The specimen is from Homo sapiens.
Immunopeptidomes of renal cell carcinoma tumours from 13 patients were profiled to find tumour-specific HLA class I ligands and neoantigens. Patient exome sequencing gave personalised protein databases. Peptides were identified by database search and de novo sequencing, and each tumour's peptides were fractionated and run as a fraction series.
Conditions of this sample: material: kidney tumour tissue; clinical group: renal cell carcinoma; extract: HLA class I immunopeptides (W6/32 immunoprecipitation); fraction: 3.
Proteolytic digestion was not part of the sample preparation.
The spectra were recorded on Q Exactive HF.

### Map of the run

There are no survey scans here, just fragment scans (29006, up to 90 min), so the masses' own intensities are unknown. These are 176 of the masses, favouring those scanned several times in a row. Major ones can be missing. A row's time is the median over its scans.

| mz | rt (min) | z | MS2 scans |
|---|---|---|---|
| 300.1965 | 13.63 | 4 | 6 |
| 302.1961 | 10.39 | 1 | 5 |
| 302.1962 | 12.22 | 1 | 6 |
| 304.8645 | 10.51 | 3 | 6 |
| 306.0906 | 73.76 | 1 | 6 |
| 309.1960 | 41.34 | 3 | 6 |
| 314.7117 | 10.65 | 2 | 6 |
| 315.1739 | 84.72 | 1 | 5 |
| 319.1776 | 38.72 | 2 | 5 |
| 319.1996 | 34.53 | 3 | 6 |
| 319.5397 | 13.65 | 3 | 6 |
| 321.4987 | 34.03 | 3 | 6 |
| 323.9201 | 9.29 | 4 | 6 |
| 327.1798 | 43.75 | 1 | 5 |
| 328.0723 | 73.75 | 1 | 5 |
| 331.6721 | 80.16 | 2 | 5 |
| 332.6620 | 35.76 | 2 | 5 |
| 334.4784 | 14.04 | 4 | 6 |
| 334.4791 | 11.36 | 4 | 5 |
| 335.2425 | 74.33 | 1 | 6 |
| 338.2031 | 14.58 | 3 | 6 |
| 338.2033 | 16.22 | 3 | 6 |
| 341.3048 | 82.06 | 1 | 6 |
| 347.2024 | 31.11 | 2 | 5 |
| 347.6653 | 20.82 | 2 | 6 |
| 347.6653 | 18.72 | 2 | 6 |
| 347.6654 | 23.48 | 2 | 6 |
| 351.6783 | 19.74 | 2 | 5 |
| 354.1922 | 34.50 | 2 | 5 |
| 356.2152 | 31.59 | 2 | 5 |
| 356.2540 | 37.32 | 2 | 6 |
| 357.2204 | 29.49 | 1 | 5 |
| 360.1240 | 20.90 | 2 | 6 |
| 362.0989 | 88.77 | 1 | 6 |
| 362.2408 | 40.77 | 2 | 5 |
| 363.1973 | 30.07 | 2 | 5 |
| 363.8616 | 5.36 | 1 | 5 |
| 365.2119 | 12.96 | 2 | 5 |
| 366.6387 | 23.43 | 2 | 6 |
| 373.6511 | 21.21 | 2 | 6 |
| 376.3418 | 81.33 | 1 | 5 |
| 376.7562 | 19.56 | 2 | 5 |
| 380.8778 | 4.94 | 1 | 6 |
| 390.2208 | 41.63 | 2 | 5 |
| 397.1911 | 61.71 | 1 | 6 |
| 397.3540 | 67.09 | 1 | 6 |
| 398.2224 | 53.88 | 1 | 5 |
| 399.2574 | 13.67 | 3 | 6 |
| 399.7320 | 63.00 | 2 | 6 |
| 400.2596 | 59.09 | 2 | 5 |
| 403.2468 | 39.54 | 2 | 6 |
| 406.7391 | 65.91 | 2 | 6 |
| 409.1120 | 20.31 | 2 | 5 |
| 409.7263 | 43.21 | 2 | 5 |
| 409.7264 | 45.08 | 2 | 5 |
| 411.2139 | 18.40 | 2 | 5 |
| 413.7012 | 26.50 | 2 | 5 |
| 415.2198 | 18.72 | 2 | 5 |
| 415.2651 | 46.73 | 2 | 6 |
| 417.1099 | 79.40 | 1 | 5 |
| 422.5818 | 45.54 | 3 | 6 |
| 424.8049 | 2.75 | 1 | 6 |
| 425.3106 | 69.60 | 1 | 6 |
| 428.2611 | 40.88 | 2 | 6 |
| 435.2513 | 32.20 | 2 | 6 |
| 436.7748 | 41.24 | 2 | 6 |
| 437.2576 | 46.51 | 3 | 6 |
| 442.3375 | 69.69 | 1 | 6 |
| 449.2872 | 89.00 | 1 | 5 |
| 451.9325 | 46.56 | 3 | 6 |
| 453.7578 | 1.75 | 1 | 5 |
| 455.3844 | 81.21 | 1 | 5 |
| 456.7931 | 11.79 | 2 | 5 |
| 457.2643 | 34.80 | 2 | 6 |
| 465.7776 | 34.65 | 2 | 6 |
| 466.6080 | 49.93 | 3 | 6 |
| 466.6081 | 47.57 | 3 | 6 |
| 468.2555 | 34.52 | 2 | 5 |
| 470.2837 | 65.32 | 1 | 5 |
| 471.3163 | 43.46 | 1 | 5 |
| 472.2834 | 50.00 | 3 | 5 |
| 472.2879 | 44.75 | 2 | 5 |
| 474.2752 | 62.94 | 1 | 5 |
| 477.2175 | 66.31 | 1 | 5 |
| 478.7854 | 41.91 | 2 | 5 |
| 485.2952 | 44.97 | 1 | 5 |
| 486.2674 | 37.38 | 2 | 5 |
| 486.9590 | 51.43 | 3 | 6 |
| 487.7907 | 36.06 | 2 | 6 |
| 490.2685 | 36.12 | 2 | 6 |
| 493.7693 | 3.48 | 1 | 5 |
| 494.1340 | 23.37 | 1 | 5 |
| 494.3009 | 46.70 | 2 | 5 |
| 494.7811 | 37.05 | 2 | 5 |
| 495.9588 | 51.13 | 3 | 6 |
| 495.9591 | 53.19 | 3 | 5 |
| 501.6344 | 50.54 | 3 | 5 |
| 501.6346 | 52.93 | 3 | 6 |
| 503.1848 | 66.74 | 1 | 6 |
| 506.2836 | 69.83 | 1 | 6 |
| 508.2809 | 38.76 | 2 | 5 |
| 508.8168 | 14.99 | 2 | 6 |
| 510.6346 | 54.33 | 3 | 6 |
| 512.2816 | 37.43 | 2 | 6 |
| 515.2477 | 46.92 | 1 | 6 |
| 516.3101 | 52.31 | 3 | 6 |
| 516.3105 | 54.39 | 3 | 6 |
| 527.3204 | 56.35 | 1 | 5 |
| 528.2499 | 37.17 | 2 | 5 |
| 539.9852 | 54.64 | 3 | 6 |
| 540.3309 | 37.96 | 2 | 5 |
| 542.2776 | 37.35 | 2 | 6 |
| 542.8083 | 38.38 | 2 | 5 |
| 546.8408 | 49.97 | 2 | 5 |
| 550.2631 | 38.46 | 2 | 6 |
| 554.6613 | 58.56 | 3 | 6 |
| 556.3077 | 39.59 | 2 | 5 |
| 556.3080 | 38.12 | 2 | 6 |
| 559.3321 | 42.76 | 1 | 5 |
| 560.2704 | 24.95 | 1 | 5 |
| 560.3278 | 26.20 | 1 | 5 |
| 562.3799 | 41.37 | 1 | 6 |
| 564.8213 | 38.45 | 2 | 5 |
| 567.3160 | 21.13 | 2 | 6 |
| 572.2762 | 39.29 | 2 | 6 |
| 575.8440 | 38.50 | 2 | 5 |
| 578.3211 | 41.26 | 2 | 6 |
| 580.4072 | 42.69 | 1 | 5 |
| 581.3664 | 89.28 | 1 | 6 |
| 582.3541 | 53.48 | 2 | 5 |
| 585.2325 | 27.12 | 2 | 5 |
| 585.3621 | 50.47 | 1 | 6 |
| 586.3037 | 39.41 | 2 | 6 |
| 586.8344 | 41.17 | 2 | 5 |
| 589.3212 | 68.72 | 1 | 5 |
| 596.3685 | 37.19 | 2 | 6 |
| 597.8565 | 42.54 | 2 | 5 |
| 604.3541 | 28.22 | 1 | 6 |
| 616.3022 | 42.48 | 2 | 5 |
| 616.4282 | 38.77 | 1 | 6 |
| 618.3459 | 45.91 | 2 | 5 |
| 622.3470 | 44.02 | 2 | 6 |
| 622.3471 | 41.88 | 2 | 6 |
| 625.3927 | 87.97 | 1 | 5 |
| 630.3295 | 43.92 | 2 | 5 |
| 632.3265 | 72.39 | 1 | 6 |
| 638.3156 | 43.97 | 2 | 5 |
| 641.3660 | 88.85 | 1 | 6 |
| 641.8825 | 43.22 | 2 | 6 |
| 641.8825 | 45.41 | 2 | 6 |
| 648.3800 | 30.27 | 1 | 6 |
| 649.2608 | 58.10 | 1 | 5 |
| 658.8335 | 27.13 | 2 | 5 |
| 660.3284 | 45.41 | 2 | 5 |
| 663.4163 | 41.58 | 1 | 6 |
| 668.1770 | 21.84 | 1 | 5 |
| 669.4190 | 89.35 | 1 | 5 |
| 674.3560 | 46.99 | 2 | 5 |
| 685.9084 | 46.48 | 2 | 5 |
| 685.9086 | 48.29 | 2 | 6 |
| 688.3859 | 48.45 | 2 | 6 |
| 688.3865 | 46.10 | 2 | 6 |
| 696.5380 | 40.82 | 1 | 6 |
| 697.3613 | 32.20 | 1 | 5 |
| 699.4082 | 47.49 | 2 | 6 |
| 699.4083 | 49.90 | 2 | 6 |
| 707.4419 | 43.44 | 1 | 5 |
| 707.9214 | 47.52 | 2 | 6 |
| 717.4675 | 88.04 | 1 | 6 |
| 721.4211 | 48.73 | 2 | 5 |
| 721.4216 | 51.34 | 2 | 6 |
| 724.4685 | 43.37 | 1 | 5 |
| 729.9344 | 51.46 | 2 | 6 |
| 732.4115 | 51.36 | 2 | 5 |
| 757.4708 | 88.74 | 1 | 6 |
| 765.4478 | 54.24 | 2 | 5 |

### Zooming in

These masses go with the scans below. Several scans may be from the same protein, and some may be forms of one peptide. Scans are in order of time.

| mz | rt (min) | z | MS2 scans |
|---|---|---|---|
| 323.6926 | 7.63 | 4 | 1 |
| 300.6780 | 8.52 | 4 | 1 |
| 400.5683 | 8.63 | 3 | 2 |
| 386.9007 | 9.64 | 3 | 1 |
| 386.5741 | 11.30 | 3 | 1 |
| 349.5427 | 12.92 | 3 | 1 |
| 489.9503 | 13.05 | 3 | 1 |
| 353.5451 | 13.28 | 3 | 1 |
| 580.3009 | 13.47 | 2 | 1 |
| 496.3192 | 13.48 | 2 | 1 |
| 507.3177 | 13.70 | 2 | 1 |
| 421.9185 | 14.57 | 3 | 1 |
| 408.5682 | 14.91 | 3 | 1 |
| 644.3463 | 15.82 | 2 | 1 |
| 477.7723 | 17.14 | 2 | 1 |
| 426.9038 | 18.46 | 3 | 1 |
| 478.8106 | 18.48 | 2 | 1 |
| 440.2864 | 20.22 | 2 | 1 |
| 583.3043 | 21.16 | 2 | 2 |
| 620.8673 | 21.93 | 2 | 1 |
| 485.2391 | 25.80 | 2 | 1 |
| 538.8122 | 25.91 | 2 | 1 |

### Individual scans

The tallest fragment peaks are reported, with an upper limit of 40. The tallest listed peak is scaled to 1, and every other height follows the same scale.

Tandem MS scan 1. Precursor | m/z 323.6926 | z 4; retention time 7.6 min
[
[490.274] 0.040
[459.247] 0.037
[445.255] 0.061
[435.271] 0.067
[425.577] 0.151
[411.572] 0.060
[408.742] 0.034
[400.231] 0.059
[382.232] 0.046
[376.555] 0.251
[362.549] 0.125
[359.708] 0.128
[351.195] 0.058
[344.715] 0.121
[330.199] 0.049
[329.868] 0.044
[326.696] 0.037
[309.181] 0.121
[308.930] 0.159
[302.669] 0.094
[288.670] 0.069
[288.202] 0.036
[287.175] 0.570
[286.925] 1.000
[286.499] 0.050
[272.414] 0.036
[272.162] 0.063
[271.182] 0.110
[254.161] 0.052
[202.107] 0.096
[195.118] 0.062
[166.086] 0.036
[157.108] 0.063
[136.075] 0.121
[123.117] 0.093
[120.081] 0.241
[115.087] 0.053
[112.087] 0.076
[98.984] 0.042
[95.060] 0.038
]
Assigned peaks:
- 112.087: immonium R-NH3
- 120.081: immonium F
- 136.075: immonium Y
- 157.108: b2^2
- 166.086: y1
- 286.499: b6^3
- 302.669: b4^2
- 344.715: y5^2
- 351.195: b5^2
- 400.231: y6-NH3^2
- 408.742: y6^2
- 435.271: y3
- 459.247: b3-NH3
- 490.274: y7^2
Interpretation: RRYQPRLRF (99%)
Protein: Chondroitin sulfate glucuronyltransferase (CHPF2, Q9P2E5)

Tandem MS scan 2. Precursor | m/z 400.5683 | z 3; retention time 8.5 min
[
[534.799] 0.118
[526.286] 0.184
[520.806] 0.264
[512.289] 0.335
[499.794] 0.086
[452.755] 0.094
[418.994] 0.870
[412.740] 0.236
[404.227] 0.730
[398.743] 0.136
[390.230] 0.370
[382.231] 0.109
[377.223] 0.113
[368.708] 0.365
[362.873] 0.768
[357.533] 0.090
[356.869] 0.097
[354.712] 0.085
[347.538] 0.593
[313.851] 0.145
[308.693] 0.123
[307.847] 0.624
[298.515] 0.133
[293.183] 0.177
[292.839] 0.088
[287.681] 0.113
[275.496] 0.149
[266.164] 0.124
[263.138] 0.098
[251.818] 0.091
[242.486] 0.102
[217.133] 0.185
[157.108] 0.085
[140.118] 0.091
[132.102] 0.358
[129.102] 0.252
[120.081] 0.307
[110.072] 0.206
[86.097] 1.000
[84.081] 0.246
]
Assigned peaks:
- 86.097: immonium L/I
- 110.072: immonium H
- 120.081: immonium F
- 132.102: y1
- 157.108: b2^2
- 308.693: b4^2
- 368.708: b5-NH3^2
- 377.223: b5^2
- 404.227: b6-NH3^2
- 412.740: b6^2
- 452.755: b7-NH3^2
- 526.286: b8-NH3^2
- 534.799: b8^2
Interpretation: RRFRHAPFL (99%)
Protein: DNA-binding protein REPIN1 (REPIN1, Q9BWE0)

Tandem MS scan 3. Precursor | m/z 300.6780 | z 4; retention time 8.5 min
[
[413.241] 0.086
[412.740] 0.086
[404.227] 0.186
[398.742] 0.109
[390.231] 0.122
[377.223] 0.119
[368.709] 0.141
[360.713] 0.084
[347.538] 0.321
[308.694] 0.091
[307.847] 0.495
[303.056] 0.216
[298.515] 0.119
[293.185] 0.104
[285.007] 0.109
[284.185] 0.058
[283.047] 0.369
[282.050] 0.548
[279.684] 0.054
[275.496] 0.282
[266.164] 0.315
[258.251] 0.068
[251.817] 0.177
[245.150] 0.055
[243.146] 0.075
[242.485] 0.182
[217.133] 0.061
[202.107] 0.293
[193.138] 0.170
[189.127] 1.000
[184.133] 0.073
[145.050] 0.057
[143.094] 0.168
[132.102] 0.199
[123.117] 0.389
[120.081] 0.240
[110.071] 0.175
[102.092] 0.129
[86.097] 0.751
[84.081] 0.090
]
Same neutral mass as scan 2, in a different charge state and at about the same time. Recurring here: that scan's b4^2, b5^2, b6^2 and y1.
Assigned peaks:
- 86.097: immonium L/I
- 110.071: immonium H
- 120.081: immonium F
- 132.102: y1
- 251.817: b5^3
- 275.496: b6^3
- 307.847: b7^3
- 308.694: b4^2
- 368.709: b5-NH3^2
- 377.223: b5^2
- 404.227: b6-NH3^2
- 412.740: b6^2
- 413.241: b6^2 13C
Interpretation: RRFRHAPFL (95%)
Protein: DNA-binding protein REPIN1 (REPIN1, Q9BWE0)

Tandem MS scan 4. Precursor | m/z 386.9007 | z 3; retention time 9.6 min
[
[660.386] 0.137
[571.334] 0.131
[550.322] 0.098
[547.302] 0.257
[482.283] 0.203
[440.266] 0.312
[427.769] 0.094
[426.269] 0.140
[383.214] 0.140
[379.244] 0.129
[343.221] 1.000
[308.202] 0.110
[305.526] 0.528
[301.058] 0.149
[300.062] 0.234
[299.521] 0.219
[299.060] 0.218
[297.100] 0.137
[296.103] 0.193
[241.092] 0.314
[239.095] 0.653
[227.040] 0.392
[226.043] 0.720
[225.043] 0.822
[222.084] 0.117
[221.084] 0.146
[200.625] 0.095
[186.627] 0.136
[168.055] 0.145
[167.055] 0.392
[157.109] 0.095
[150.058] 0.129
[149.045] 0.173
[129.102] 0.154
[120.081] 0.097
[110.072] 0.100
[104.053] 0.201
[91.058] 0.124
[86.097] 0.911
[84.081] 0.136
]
Assigned peaks:
- 86.097: immonium L/I
- 104.053: immonium M
- 150.058: y1
- 157.109: b2^2
- 200.625: b3^2
- 383.214: b3-NH3
- 440.266: b7-NH3^2
- 482.283: b4-NH3
- 547.302: y4
- 660.386: y5
Interpretation: RRSVLQRIM (99%)
Protein: Guanine nucleotide-binding protein-like 3-like protein (GNL3L, Q9NVN8)

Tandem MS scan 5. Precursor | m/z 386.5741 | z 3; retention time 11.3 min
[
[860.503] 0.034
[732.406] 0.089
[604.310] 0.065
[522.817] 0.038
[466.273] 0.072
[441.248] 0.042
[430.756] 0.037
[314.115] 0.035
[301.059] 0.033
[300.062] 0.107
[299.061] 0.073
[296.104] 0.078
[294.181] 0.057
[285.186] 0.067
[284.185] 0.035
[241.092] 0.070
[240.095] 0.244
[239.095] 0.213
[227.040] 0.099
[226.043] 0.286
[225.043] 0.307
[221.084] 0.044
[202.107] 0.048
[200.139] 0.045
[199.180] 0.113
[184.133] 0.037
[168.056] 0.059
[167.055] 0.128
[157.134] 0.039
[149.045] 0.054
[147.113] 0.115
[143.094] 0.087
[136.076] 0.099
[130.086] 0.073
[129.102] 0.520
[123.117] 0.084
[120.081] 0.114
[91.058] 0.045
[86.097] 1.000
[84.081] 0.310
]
Assigned peaks:
- 84.081: immonium K-NH3
- 86.097: immonium L/I
- 120.081: immonium F
- 129.102: y1-H2O
- 130.086: y1-NH3
- 136.076: immonium Y
- 147.113: y1
- 199.180: a2
- 294.181: y2
- 430.756: y6^2
- 441.248: y3
- 466.273: y7^2
- 522.817: y8^2
- 604.310: y4
- 732.406: y5
- 860.503: y6
Interpretation: IIAKKYFFK (99%)
Protein: Hepatitis A virus cellular receptor 1 (HAVCR1, Q96D42)

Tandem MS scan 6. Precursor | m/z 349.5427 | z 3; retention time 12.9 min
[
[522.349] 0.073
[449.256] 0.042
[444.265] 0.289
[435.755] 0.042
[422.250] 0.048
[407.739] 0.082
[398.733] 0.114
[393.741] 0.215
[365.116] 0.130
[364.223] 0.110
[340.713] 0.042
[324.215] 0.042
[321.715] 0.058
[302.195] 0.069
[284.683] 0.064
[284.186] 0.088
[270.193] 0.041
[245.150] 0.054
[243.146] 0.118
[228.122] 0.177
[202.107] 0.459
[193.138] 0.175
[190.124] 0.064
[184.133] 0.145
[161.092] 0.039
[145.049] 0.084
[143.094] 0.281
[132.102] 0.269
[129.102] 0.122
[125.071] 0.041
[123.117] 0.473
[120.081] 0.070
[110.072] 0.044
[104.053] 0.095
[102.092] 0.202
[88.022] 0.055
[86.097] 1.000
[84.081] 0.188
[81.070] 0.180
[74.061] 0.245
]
Assigned peaks:
- 74.061: immonium T
- 86.097: immonium L/I
- 104.053: immonium M
- 132.102: y1
- 270.193: b4^2
- 364.223: b6^2
- 398.733: b7-H2O^2
- 407.739: b7^2
- 449.256: b8-H2O^2
- 522.349: b4-NH3
Interpretation: RRILMGSTL (99%)
Protein: cAMP-dependent protein kinase type I-beta regulatory subunit (PRKAR1B, P31321) (or a close relative)

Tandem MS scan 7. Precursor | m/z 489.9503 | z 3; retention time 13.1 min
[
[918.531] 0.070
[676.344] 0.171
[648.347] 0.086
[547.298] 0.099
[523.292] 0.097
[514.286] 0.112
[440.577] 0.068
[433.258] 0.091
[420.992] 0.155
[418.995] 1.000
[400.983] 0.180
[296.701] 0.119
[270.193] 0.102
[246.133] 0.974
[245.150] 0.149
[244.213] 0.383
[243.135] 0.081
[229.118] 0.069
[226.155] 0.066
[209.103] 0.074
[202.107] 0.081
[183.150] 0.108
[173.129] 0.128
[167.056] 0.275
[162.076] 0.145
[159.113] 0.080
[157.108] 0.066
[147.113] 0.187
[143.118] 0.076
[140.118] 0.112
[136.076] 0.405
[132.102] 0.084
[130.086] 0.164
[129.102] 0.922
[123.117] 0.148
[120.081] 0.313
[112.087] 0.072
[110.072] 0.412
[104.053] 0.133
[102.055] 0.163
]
Assigned peaks:
- 102.055: immonium E
- 112.087: immonium R-NH3
- 129.102: y1-H2O
- 130.086: y1-NH3
- 136.076: immonium Y
- 147.113: y1
- 270.193: b2
- 433.258: b3
- 514.286: b8-H2O^2
- 523.292: b8^2
- 547.298: b4
- 648.347: a5
- 676.344: b5
Interpretation: RIYNELKQIYK (99%)
Protein: LINE-1 retrotransposable element ORF2 protein (O00370)

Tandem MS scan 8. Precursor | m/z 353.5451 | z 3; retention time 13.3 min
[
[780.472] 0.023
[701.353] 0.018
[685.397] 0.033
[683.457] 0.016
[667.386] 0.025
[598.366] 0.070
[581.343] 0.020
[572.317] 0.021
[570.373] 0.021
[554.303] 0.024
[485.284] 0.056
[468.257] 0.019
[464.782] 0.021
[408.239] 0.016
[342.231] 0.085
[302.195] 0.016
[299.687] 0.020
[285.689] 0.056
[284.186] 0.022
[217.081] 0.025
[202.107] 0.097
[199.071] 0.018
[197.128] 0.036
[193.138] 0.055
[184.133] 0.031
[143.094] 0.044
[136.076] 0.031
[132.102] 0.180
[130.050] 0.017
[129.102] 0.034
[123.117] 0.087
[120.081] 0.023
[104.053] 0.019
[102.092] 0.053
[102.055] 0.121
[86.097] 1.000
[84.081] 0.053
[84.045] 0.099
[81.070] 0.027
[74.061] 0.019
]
Assigned peaks:
- 84.045: immonium E-H2O
- 84.081: immonium K-NH3
- 86.097: immonium L/I
- 102.055: immonium E
- 132.102: y1
- 199.071: int(SE-H2O)
- 217.081: int(SE)
- 299.687: b5^2
- 468.257: b4-NH3
- 485.284: b4
- 570.373: a5
- 581.343: b5-NH3
- 598.366: b5
- 780.472: b7-H2O
Interpretation: KRAEIISEI (90%)
Protein: 2'-5'-oligoadenylate synthase 3 (OAS3, Q9Y6K5)

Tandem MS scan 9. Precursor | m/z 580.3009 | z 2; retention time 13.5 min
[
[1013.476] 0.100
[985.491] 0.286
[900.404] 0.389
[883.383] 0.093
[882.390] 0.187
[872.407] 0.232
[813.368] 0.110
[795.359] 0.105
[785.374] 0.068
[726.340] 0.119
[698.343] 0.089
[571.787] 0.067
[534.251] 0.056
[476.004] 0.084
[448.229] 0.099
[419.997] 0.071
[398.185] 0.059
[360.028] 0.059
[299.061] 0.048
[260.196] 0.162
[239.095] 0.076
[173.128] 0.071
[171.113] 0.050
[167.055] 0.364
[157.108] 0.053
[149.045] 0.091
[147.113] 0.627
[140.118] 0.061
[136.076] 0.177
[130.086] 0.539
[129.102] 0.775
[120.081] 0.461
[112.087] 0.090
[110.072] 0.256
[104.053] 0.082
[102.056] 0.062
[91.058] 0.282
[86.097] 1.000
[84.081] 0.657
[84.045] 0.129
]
Assigned peaks:
- 84.045: immonium Q-NH3
- 84.081: immonium K-NH3
- 86.097: immonium L/I
- 104.053: immonium M
- 112.087: immonium R-NH3
- 120.081: immonium F
- 129.102: y1-H2O
- 130.086: y1-NH3
- 136.076: immonium Y
- 147.113: y1
- 260.196: y2
- 398.185: b6-H2O^2
- 448.229: b3
- 571.787: precursor-NH3^2
- 698.343: a5
- 726.340: b5
- 785.374: a6
- 795.359: b6-H2O
- 813.368: b6
- 872.407: a7
- 882.390: b7-H2O
- 883.383: b7-NH3
- 900.404: b7
- 985.491: y8-H2O
- 1013.476: b8
Interpretation: RQYMFSSLK (99%)
Protein: X-ray repair cross-complementing protein 5 (XRCC5, P13010)

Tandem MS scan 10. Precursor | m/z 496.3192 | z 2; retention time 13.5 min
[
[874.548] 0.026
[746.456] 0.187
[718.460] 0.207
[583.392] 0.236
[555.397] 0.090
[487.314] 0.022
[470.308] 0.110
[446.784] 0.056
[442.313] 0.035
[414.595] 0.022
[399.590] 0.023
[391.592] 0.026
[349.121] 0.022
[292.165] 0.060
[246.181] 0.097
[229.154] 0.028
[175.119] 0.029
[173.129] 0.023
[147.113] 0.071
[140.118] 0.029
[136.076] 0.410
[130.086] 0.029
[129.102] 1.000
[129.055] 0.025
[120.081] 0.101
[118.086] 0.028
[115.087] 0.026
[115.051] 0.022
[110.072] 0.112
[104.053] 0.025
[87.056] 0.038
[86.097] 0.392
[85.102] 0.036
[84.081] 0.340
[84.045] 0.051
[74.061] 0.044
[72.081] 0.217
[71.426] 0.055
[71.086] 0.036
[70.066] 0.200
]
Assigned peaks:
- 72.081: immonium V
- 74.061: immonium T
- 84.081: immonium K-NH3
- 86.097: immonium L/I
- 118.086: y1
- 136.076: immonium Y
- 229.154: y2-NH3
- 246.181: y2
- 442.313: a4
- 470.308: b4
- 487.314: precursor-H2O^2
- 555.397: a5
- 583.392: b5
- 718.460: a6
- 746.456: b6
- 874.548: b7
Interpretation: LVRTLYKV (65%); RTVILYKV (15%)
More than one sequence is compatible with the scan.

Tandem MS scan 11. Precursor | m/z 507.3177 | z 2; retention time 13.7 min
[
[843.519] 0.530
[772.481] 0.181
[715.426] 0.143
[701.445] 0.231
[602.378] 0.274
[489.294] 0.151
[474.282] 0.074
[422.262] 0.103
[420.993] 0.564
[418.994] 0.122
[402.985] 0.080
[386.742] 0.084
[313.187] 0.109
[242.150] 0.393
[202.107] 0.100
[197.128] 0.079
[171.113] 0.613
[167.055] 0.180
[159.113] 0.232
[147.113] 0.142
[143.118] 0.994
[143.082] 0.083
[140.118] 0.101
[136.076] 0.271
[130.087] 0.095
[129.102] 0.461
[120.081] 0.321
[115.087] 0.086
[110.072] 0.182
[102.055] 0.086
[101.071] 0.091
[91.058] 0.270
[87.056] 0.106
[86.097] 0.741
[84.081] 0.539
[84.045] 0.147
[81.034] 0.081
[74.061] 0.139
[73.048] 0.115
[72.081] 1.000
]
Assigned peaks:
- 72.081: immonium V
- 84.081: immonium K-NH3
- 86.097: immonium L/I
- 115.087: int(AA-CO)
- 129.102: y1-H2O
- 130.087: y1-NH3
- 143.082: int(AA)
- 143.118: a2
- 147.113: y1
- 171.113: b2
- 242.150: b3
- 313.187: b4
- 386.742: y6^2
- 422.262: y7^2
- 489.294: y3
- 602.378: y4
- 701.445: y5
- 772.481: y6
- 843.519: y7
Interpretation: AVAAVLWRK (99%)
Protein: HLA class I histocompatibility antigen, alpha chain G (HLA-G, P17693)

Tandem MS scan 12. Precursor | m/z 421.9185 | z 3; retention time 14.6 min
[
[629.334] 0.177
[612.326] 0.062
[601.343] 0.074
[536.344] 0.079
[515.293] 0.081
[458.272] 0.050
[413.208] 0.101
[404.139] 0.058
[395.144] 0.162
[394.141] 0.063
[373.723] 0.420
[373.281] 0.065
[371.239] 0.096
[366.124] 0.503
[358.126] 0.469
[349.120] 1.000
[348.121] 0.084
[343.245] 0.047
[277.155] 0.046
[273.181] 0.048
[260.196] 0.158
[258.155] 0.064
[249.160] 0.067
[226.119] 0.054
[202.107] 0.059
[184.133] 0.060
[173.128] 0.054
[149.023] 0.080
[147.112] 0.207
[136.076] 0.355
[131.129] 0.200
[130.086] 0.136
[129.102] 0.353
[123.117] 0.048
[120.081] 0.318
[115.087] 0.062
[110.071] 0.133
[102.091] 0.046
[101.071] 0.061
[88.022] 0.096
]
Assigned peaks:
- 129.102: y1-H2O
- 130.086: y1-NH3
- 136.076: immonium Y
- 147.112: y1
- 258.155: b2
- 260.196: y2
- 343.245: a3
- 371.239: b3
- 373.281: y3
- 458.272: b4
- 515.293: b5
- 536.344: y4
- 601.343: a6
- 629.334: b6
Interpretation: RTISGNVYILK (99%)
Protein: Mis18-binding protein 1 (MIS18BP1, Q6P0N0)

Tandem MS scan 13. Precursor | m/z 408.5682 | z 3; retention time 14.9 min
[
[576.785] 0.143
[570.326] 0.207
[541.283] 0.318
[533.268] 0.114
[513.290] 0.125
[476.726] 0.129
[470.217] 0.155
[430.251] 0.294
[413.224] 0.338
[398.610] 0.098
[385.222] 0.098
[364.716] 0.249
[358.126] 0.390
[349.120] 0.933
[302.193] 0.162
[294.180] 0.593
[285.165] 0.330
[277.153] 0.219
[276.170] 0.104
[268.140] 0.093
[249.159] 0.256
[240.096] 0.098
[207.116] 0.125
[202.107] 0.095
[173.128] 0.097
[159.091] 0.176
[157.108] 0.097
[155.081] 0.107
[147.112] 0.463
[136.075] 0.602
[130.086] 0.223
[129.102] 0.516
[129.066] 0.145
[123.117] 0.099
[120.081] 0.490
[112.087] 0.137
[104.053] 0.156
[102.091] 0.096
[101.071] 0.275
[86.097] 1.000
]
Assigned peaks:
- 86.097: immonium L/I
- 101.071: immonium Q
- 112.087: immonium R-NH3
- 120.081: immonium F
- 129.102: y1-H2O
- 130.086: y1-NH3
- 136.075: immonium Y
- 147.112: y1
- 207.116: b3^2
- 268.140: b2-NH3
- 276.170: y2-H2O
- 277.153: y2-NH3
- 285.165: b2
- 294.180: y2
- 413.224: b3
- 513.290: a4
- 533.268: int(QQLY)
- 541.283: b4
- 570.326: y4
Interpretation: RQQQLYIFK (99%)
Protein: Matrix metalloproteinase-28 (MMP28, Q9H239)

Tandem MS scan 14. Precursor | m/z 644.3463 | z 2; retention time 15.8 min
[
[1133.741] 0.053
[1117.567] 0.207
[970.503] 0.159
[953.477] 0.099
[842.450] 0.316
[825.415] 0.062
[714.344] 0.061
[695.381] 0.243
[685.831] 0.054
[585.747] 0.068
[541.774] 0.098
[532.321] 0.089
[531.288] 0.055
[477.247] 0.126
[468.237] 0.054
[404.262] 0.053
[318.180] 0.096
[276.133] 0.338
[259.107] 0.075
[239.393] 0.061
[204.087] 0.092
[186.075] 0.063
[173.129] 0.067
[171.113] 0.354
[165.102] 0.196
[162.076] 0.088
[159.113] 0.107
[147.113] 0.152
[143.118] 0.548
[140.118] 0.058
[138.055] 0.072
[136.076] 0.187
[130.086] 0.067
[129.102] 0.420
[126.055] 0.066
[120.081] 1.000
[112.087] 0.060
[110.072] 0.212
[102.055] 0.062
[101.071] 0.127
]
Assigned peaks:
- 101.071: immonium Q
- 112.087: immonium R-NH3
- 120.081: immonium F
- 129.102: y1-H2O
- 130.086: y1-NH3
- 136.076: immonium Y
- 143.118: a2
- 147.113: y1
- 171.113: b2
- 276.133: int(FQ)
- 318.180: b3
- 404.262: y3
- 477.247: y7-NH3^2
- 532.321: y4
- 695.381: y5
- 825.415: y6-NH3
- 842.450: y6
- 953.477: y7-NH3
- 970.503: y7
- 1117.567: y8
Interpretation: AVFQFYQRTK (99%)
Protein: Dual specificity protein phosphatase 23 (DUSP23, Q9BVJ7)

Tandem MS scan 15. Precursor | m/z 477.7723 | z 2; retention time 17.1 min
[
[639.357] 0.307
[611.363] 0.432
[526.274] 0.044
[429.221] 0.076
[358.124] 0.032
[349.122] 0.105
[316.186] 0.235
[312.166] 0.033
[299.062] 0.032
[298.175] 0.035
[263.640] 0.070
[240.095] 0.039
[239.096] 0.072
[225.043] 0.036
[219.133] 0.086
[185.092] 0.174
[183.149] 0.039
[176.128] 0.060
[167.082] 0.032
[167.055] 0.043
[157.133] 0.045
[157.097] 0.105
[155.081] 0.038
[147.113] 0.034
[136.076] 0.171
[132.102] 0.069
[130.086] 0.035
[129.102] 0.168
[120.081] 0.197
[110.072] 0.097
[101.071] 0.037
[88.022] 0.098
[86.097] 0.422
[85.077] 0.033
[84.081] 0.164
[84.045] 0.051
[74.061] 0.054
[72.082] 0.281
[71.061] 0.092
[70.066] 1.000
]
Assigned peaks:
- 70.066: immonium P
- 86.097: immonium L/I
- 132.102: y1
- 157.097: int(PS-CO)
- 167.082: int(PS-H2O)
- 185.092: int(PS)
- 219.133: y2
- 263.640: b5^2
- 298.175: y3-H2O
- 316.186: y3
- 429.221: b4
- 526.274: b5
- 611.363: a6
- 639.357: b6
Interpretation: SRNAPLPSL (99%)
Protein: Myocardin-related transcription factor B (MRTFB, Q9ULH7)

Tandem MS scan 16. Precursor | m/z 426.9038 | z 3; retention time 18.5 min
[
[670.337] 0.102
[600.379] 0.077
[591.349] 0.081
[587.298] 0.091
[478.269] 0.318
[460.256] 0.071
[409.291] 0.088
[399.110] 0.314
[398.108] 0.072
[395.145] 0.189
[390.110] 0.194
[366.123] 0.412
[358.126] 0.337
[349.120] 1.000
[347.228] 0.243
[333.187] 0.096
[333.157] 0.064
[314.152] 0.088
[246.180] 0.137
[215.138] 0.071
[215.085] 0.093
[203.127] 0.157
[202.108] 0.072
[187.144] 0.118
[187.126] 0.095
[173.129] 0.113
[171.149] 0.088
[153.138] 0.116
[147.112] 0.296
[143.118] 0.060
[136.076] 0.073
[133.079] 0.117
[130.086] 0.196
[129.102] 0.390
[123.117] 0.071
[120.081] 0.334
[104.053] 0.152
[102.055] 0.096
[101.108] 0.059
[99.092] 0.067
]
Assigned peaks:
- 101.108: a1
- 102.055: immonium E
- 104.053: immonium M
- 129.102: y1-H2O
- 130.086: y1-NH3
- 147.112: y1
- 246.180: y2
- 347.228: y3
- 460.256: y4-H2O
- 478.269: y4
- 587.298: b5
- 591.349: y5
- 670.337: b6-H2O
Interpretation: KTIEDTLMTVK (99%)
Protein: Arfaptin-1 (ARFIP1, P53367)

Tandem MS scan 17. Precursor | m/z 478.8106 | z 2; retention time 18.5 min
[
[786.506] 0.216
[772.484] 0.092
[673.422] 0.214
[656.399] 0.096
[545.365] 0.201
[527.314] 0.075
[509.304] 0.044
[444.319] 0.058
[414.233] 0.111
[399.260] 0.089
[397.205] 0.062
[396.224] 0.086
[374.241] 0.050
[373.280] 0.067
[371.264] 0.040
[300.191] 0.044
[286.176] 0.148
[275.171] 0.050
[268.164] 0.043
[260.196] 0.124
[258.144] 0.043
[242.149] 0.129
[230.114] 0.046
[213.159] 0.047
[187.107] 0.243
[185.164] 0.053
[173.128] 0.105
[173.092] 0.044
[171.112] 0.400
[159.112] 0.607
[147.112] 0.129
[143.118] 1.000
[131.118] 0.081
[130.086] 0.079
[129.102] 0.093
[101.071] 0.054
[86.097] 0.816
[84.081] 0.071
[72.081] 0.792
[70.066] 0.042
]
Assigned peaks:
- 72.081: immonium V
- 84.081: immonium K-NH3
- 86.097: immonium L/I
- 101.071: immonium Q
- 129.102: y1-H2O
- 130.086: y1-NH3
- 143.118: a2
- 147.112: y1
- 171.112: b2
- 185.164: int(LV-CO)
- 213.159: int(LV)
- 258.144: y2-NH3
- 275.171: y2
- 300.191: int(SLV)
- 374.241: y3
- 399.260: int(SLVV)
- 656.399: y6-NH3
- 673.422: y6
- 786.506: y7
Interpretation: GLISLVVQK (98%)
Protein: Pyruvate kinase PKLR (PKLR, P30613)

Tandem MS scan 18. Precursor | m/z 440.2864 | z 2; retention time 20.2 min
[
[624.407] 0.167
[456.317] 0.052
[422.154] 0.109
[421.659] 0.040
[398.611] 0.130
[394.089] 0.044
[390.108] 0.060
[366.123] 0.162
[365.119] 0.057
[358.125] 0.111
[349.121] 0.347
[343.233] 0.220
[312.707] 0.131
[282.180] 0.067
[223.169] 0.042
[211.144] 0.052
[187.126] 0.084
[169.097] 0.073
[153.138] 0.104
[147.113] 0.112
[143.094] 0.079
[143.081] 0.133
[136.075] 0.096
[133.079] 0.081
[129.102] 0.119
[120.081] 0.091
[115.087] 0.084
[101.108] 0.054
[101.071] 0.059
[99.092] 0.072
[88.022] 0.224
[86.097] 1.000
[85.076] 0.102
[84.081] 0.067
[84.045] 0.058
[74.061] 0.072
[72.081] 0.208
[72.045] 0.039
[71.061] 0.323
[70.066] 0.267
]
Assigned peaks:
- 70.066: immonium P
- 72.081: immonium V
- 84.081: immonium K-NH3
- 86.097: immonium L/I
- 101.108: immonium K
- 115.087: a2
- 129.102: y1-H2O
- 143.081: b2
- 147.113: y1
- 169.097: int(PA)
- 211.144: int(LP)
- 282.180: int(ALP)
- 312.707: y6^2
- 343.233: y3
- 456.317: y4
- 624.407: y6
Interpretation: AALPALPVK (99%)
Protein: Centriole, cilia and spindle-associated protein (CCSAP, Q6IQ19)

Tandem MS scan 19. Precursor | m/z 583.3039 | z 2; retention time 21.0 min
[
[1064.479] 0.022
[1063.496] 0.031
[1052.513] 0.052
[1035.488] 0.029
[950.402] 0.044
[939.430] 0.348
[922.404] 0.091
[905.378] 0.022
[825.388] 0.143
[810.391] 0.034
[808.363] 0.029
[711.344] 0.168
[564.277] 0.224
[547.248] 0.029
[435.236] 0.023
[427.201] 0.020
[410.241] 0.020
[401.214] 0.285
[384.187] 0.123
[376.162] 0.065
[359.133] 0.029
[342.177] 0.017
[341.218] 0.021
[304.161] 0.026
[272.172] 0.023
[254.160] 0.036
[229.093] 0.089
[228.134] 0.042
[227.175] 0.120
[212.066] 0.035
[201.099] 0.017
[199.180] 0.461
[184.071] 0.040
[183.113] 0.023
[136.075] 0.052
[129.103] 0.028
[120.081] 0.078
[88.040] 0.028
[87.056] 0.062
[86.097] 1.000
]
Assigned peaks:
- 86.097: immonium L/I
- 87.056: immonium N
- 120.081: immonium F
- 136.075: immonium Y
- 199.180: a2
- 201.099: int(NN-CO)
- 227.175: b2
- 228.134: int(LN)
- 229.093: int(NN)
- 254.160: int(PR)
- 304.161: y2
- 341.218: b3
- 342.177: int(LNN)
- 376.162: int(NNF)
- 384.187: y3-NH3
- 401.214: y3
- 547.248: y4-NH3
- 564.277: y4
- 711.344: y5
- 808.363: y6-NH3
- 825.388: y6
- 922.404: y7-NH3
- 939.430: y7
- 1035.488: y8-NH3
- 1052.513: y8
Interpretation: LLNNFYPRE (99%)
Protein: Immunoglobulin kappa light chain (P0DOX7) (or a close relative)

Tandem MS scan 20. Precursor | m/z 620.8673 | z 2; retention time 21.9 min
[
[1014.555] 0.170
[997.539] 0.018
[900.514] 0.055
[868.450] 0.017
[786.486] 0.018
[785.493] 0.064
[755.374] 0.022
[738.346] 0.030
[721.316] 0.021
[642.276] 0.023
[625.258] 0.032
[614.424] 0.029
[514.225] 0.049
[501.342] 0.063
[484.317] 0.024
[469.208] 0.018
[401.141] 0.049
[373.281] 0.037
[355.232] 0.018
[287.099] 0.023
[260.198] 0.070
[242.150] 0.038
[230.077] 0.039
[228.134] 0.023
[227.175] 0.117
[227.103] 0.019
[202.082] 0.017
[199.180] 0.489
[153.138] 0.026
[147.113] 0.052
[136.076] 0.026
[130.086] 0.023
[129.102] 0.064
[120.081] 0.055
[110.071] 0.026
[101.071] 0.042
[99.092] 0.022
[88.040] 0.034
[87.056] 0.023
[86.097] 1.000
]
Assigned peaks:
- 86.097: immonium L/I
- 87.056: immonium N
- 88.040: immonium D
- 101.071: immonium Q
- 129.102: y1-H2O
- 130.086: y1-NH3
- 147.113: y1
- 199.180: a2
- 202.082: int(ND-CO)
- 227.175: b2
- 228.134: int(IN)
- 230.077: int(ND)
- 242.150: int(IQ)
- 260.198: y2
- 287.099: int(NDG)
- 355.232: int(IQI)
- 373.281: y3
- 401.141: int(NDGN)
- 484.317: y4-NH3
- 501.342: y4
- 614.424: y5
- 785.493: y7
- 868.450: b8
- 900.514: y8
- 997.539: y9-NH3
- 1014.555: y9
Interpretation: IINDGNIQILK (99%)
Protein: KATNB1-like protein 1 (KATNBL1, Q9H079)

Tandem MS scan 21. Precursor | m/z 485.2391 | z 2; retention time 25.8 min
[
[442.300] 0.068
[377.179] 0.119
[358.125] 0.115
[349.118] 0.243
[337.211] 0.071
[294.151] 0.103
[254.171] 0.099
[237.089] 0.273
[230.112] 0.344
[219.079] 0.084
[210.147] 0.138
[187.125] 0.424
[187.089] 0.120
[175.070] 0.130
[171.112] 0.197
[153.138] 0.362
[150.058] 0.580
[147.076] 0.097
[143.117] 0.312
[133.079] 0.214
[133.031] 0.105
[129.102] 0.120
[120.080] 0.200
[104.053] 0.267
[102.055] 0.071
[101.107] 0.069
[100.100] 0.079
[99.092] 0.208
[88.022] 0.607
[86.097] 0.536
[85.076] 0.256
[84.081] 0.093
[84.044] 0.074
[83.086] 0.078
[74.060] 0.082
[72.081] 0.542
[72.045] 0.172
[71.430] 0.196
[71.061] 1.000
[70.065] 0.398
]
Assigned peaks:
- 72.081: immonium V
- 74.060: immonium T
- 84.044: immonium Q-NH3
- 104.053: immonium M
- 120.080: immonium F
- 143.117: a2
- 150.058: y1
- 171.112: b2
- 219.079: y2-H2O
- 237.089: y2
Interpretation: AVTQFVSSM (90%)
Protein: Putative cytochrome b-c1 complex subunit Rieske-like protein 1 (UQCRFS1P1, P0C7P4) (or a close relative)

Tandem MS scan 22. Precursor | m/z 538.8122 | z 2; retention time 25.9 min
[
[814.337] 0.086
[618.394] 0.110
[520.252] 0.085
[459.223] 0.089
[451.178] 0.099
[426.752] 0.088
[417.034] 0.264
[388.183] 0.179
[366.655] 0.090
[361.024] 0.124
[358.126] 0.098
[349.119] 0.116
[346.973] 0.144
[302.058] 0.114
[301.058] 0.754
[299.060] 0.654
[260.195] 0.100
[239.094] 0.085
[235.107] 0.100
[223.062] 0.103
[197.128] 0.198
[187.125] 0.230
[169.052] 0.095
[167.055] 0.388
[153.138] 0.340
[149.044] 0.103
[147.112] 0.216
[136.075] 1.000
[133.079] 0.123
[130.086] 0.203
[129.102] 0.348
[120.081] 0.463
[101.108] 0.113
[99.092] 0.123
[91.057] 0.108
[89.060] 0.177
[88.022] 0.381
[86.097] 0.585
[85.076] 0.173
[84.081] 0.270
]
Assigned peaks:
- 84.081: immonium K-NH3
- 86.097: immonium L/I
- 101.108: immonium K
- 129.102: y1-H2O
- 130.086: y1-NH3
- 136.075: immonium Y
- 147.112: y1
- 197.128: a2
- 260.195: y2
- 388.183: b3
- 426.752: y7^2
- 459.223: b4
- 618.394: y5
Interpretation: (pyro)-QLYAMKVLK (99%)
Protein: Ribosomal protein S6 kinase alpha-3 (RPS6KA3, P51812) (or a close relative)

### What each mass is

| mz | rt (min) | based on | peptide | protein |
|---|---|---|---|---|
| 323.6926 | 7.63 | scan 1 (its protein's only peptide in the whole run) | RRYQPRLRF | CHPF2 (rests on one peptide) |
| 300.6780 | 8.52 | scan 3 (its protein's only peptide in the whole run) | RRFRHAPFL | REPIN1 (rests on one peptide) |
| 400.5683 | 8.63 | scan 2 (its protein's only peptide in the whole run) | RRFRHAPFL | REPIN1 (rests on one peptide) |
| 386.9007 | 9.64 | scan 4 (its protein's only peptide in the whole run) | RRSVLQRIM | GNL3L (rests on one peptide) |
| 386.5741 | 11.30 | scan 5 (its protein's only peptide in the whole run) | IIAKKYFFK | HAVCR1 (rests on one peptide) |
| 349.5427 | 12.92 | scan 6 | RRILMGSTL | PRKAR1B (or a close relative) |
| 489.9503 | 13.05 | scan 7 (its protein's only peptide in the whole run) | RIYNELKQIYK | LINE-1 retrotransposable element ORF2 protein (O00370) (rests on one peptide) |
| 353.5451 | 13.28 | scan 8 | KRAEIISEI | OAS3 |
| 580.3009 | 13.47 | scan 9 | RQYMFSSLK | XRCC5 |
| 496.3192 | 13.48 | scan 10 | LVRTLYKV (uncertain) | - |
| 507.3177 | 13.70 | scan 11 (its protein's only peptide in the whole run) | AVAAVLWRK | HLA-G (rests on one peptide) |
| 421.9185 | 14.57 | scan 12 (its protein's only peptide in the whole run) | RTISGNVYILK | MIS18BP1 (rests on one peptide) |
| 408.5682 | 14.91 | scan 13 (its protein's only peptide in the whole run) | RQQQLYIFK | MMP28 (rests on one peptide) |
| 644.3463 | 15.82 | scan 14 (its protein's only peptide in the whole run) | AVFQFYQRTK | DUSP23 (rests on one peptide) |
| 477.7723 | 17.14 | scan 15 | SRNAPLPSL | MRTFB |
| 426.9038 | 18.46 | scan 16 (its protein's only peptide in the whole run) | KTIEDTLMTVK | ARFIP1 (rests on one peptide) |
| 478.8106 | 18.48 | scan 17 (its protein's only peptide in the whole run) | GLISLVVQK | PKLR (rests on one peptide) |
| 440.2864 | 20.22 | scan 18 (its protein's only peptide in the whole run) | AALPALPVK | CCSAP (rests on one peptide) |
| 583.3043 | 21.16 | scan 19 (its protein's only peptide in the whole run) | LLNNFYPRE | Immunoglobulin kappa light chain (P0DOX7) (or a close relative) (rests on one peptide) |
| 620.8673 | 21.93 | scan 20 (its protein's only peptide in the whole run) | IINDGNIQILK | KATNBL1 (rests on one peptide) |
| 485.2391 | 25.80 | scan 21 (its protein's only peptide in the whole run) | AVTQFVSSM | UQCRFS1P1 (or a close relative) (rests on one peptide) |
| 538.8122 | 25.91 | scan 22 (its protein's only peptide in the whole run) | (pyro)-QLYAMKVLK | RPS6KA3 (or a close relative) (rests on one peptide) |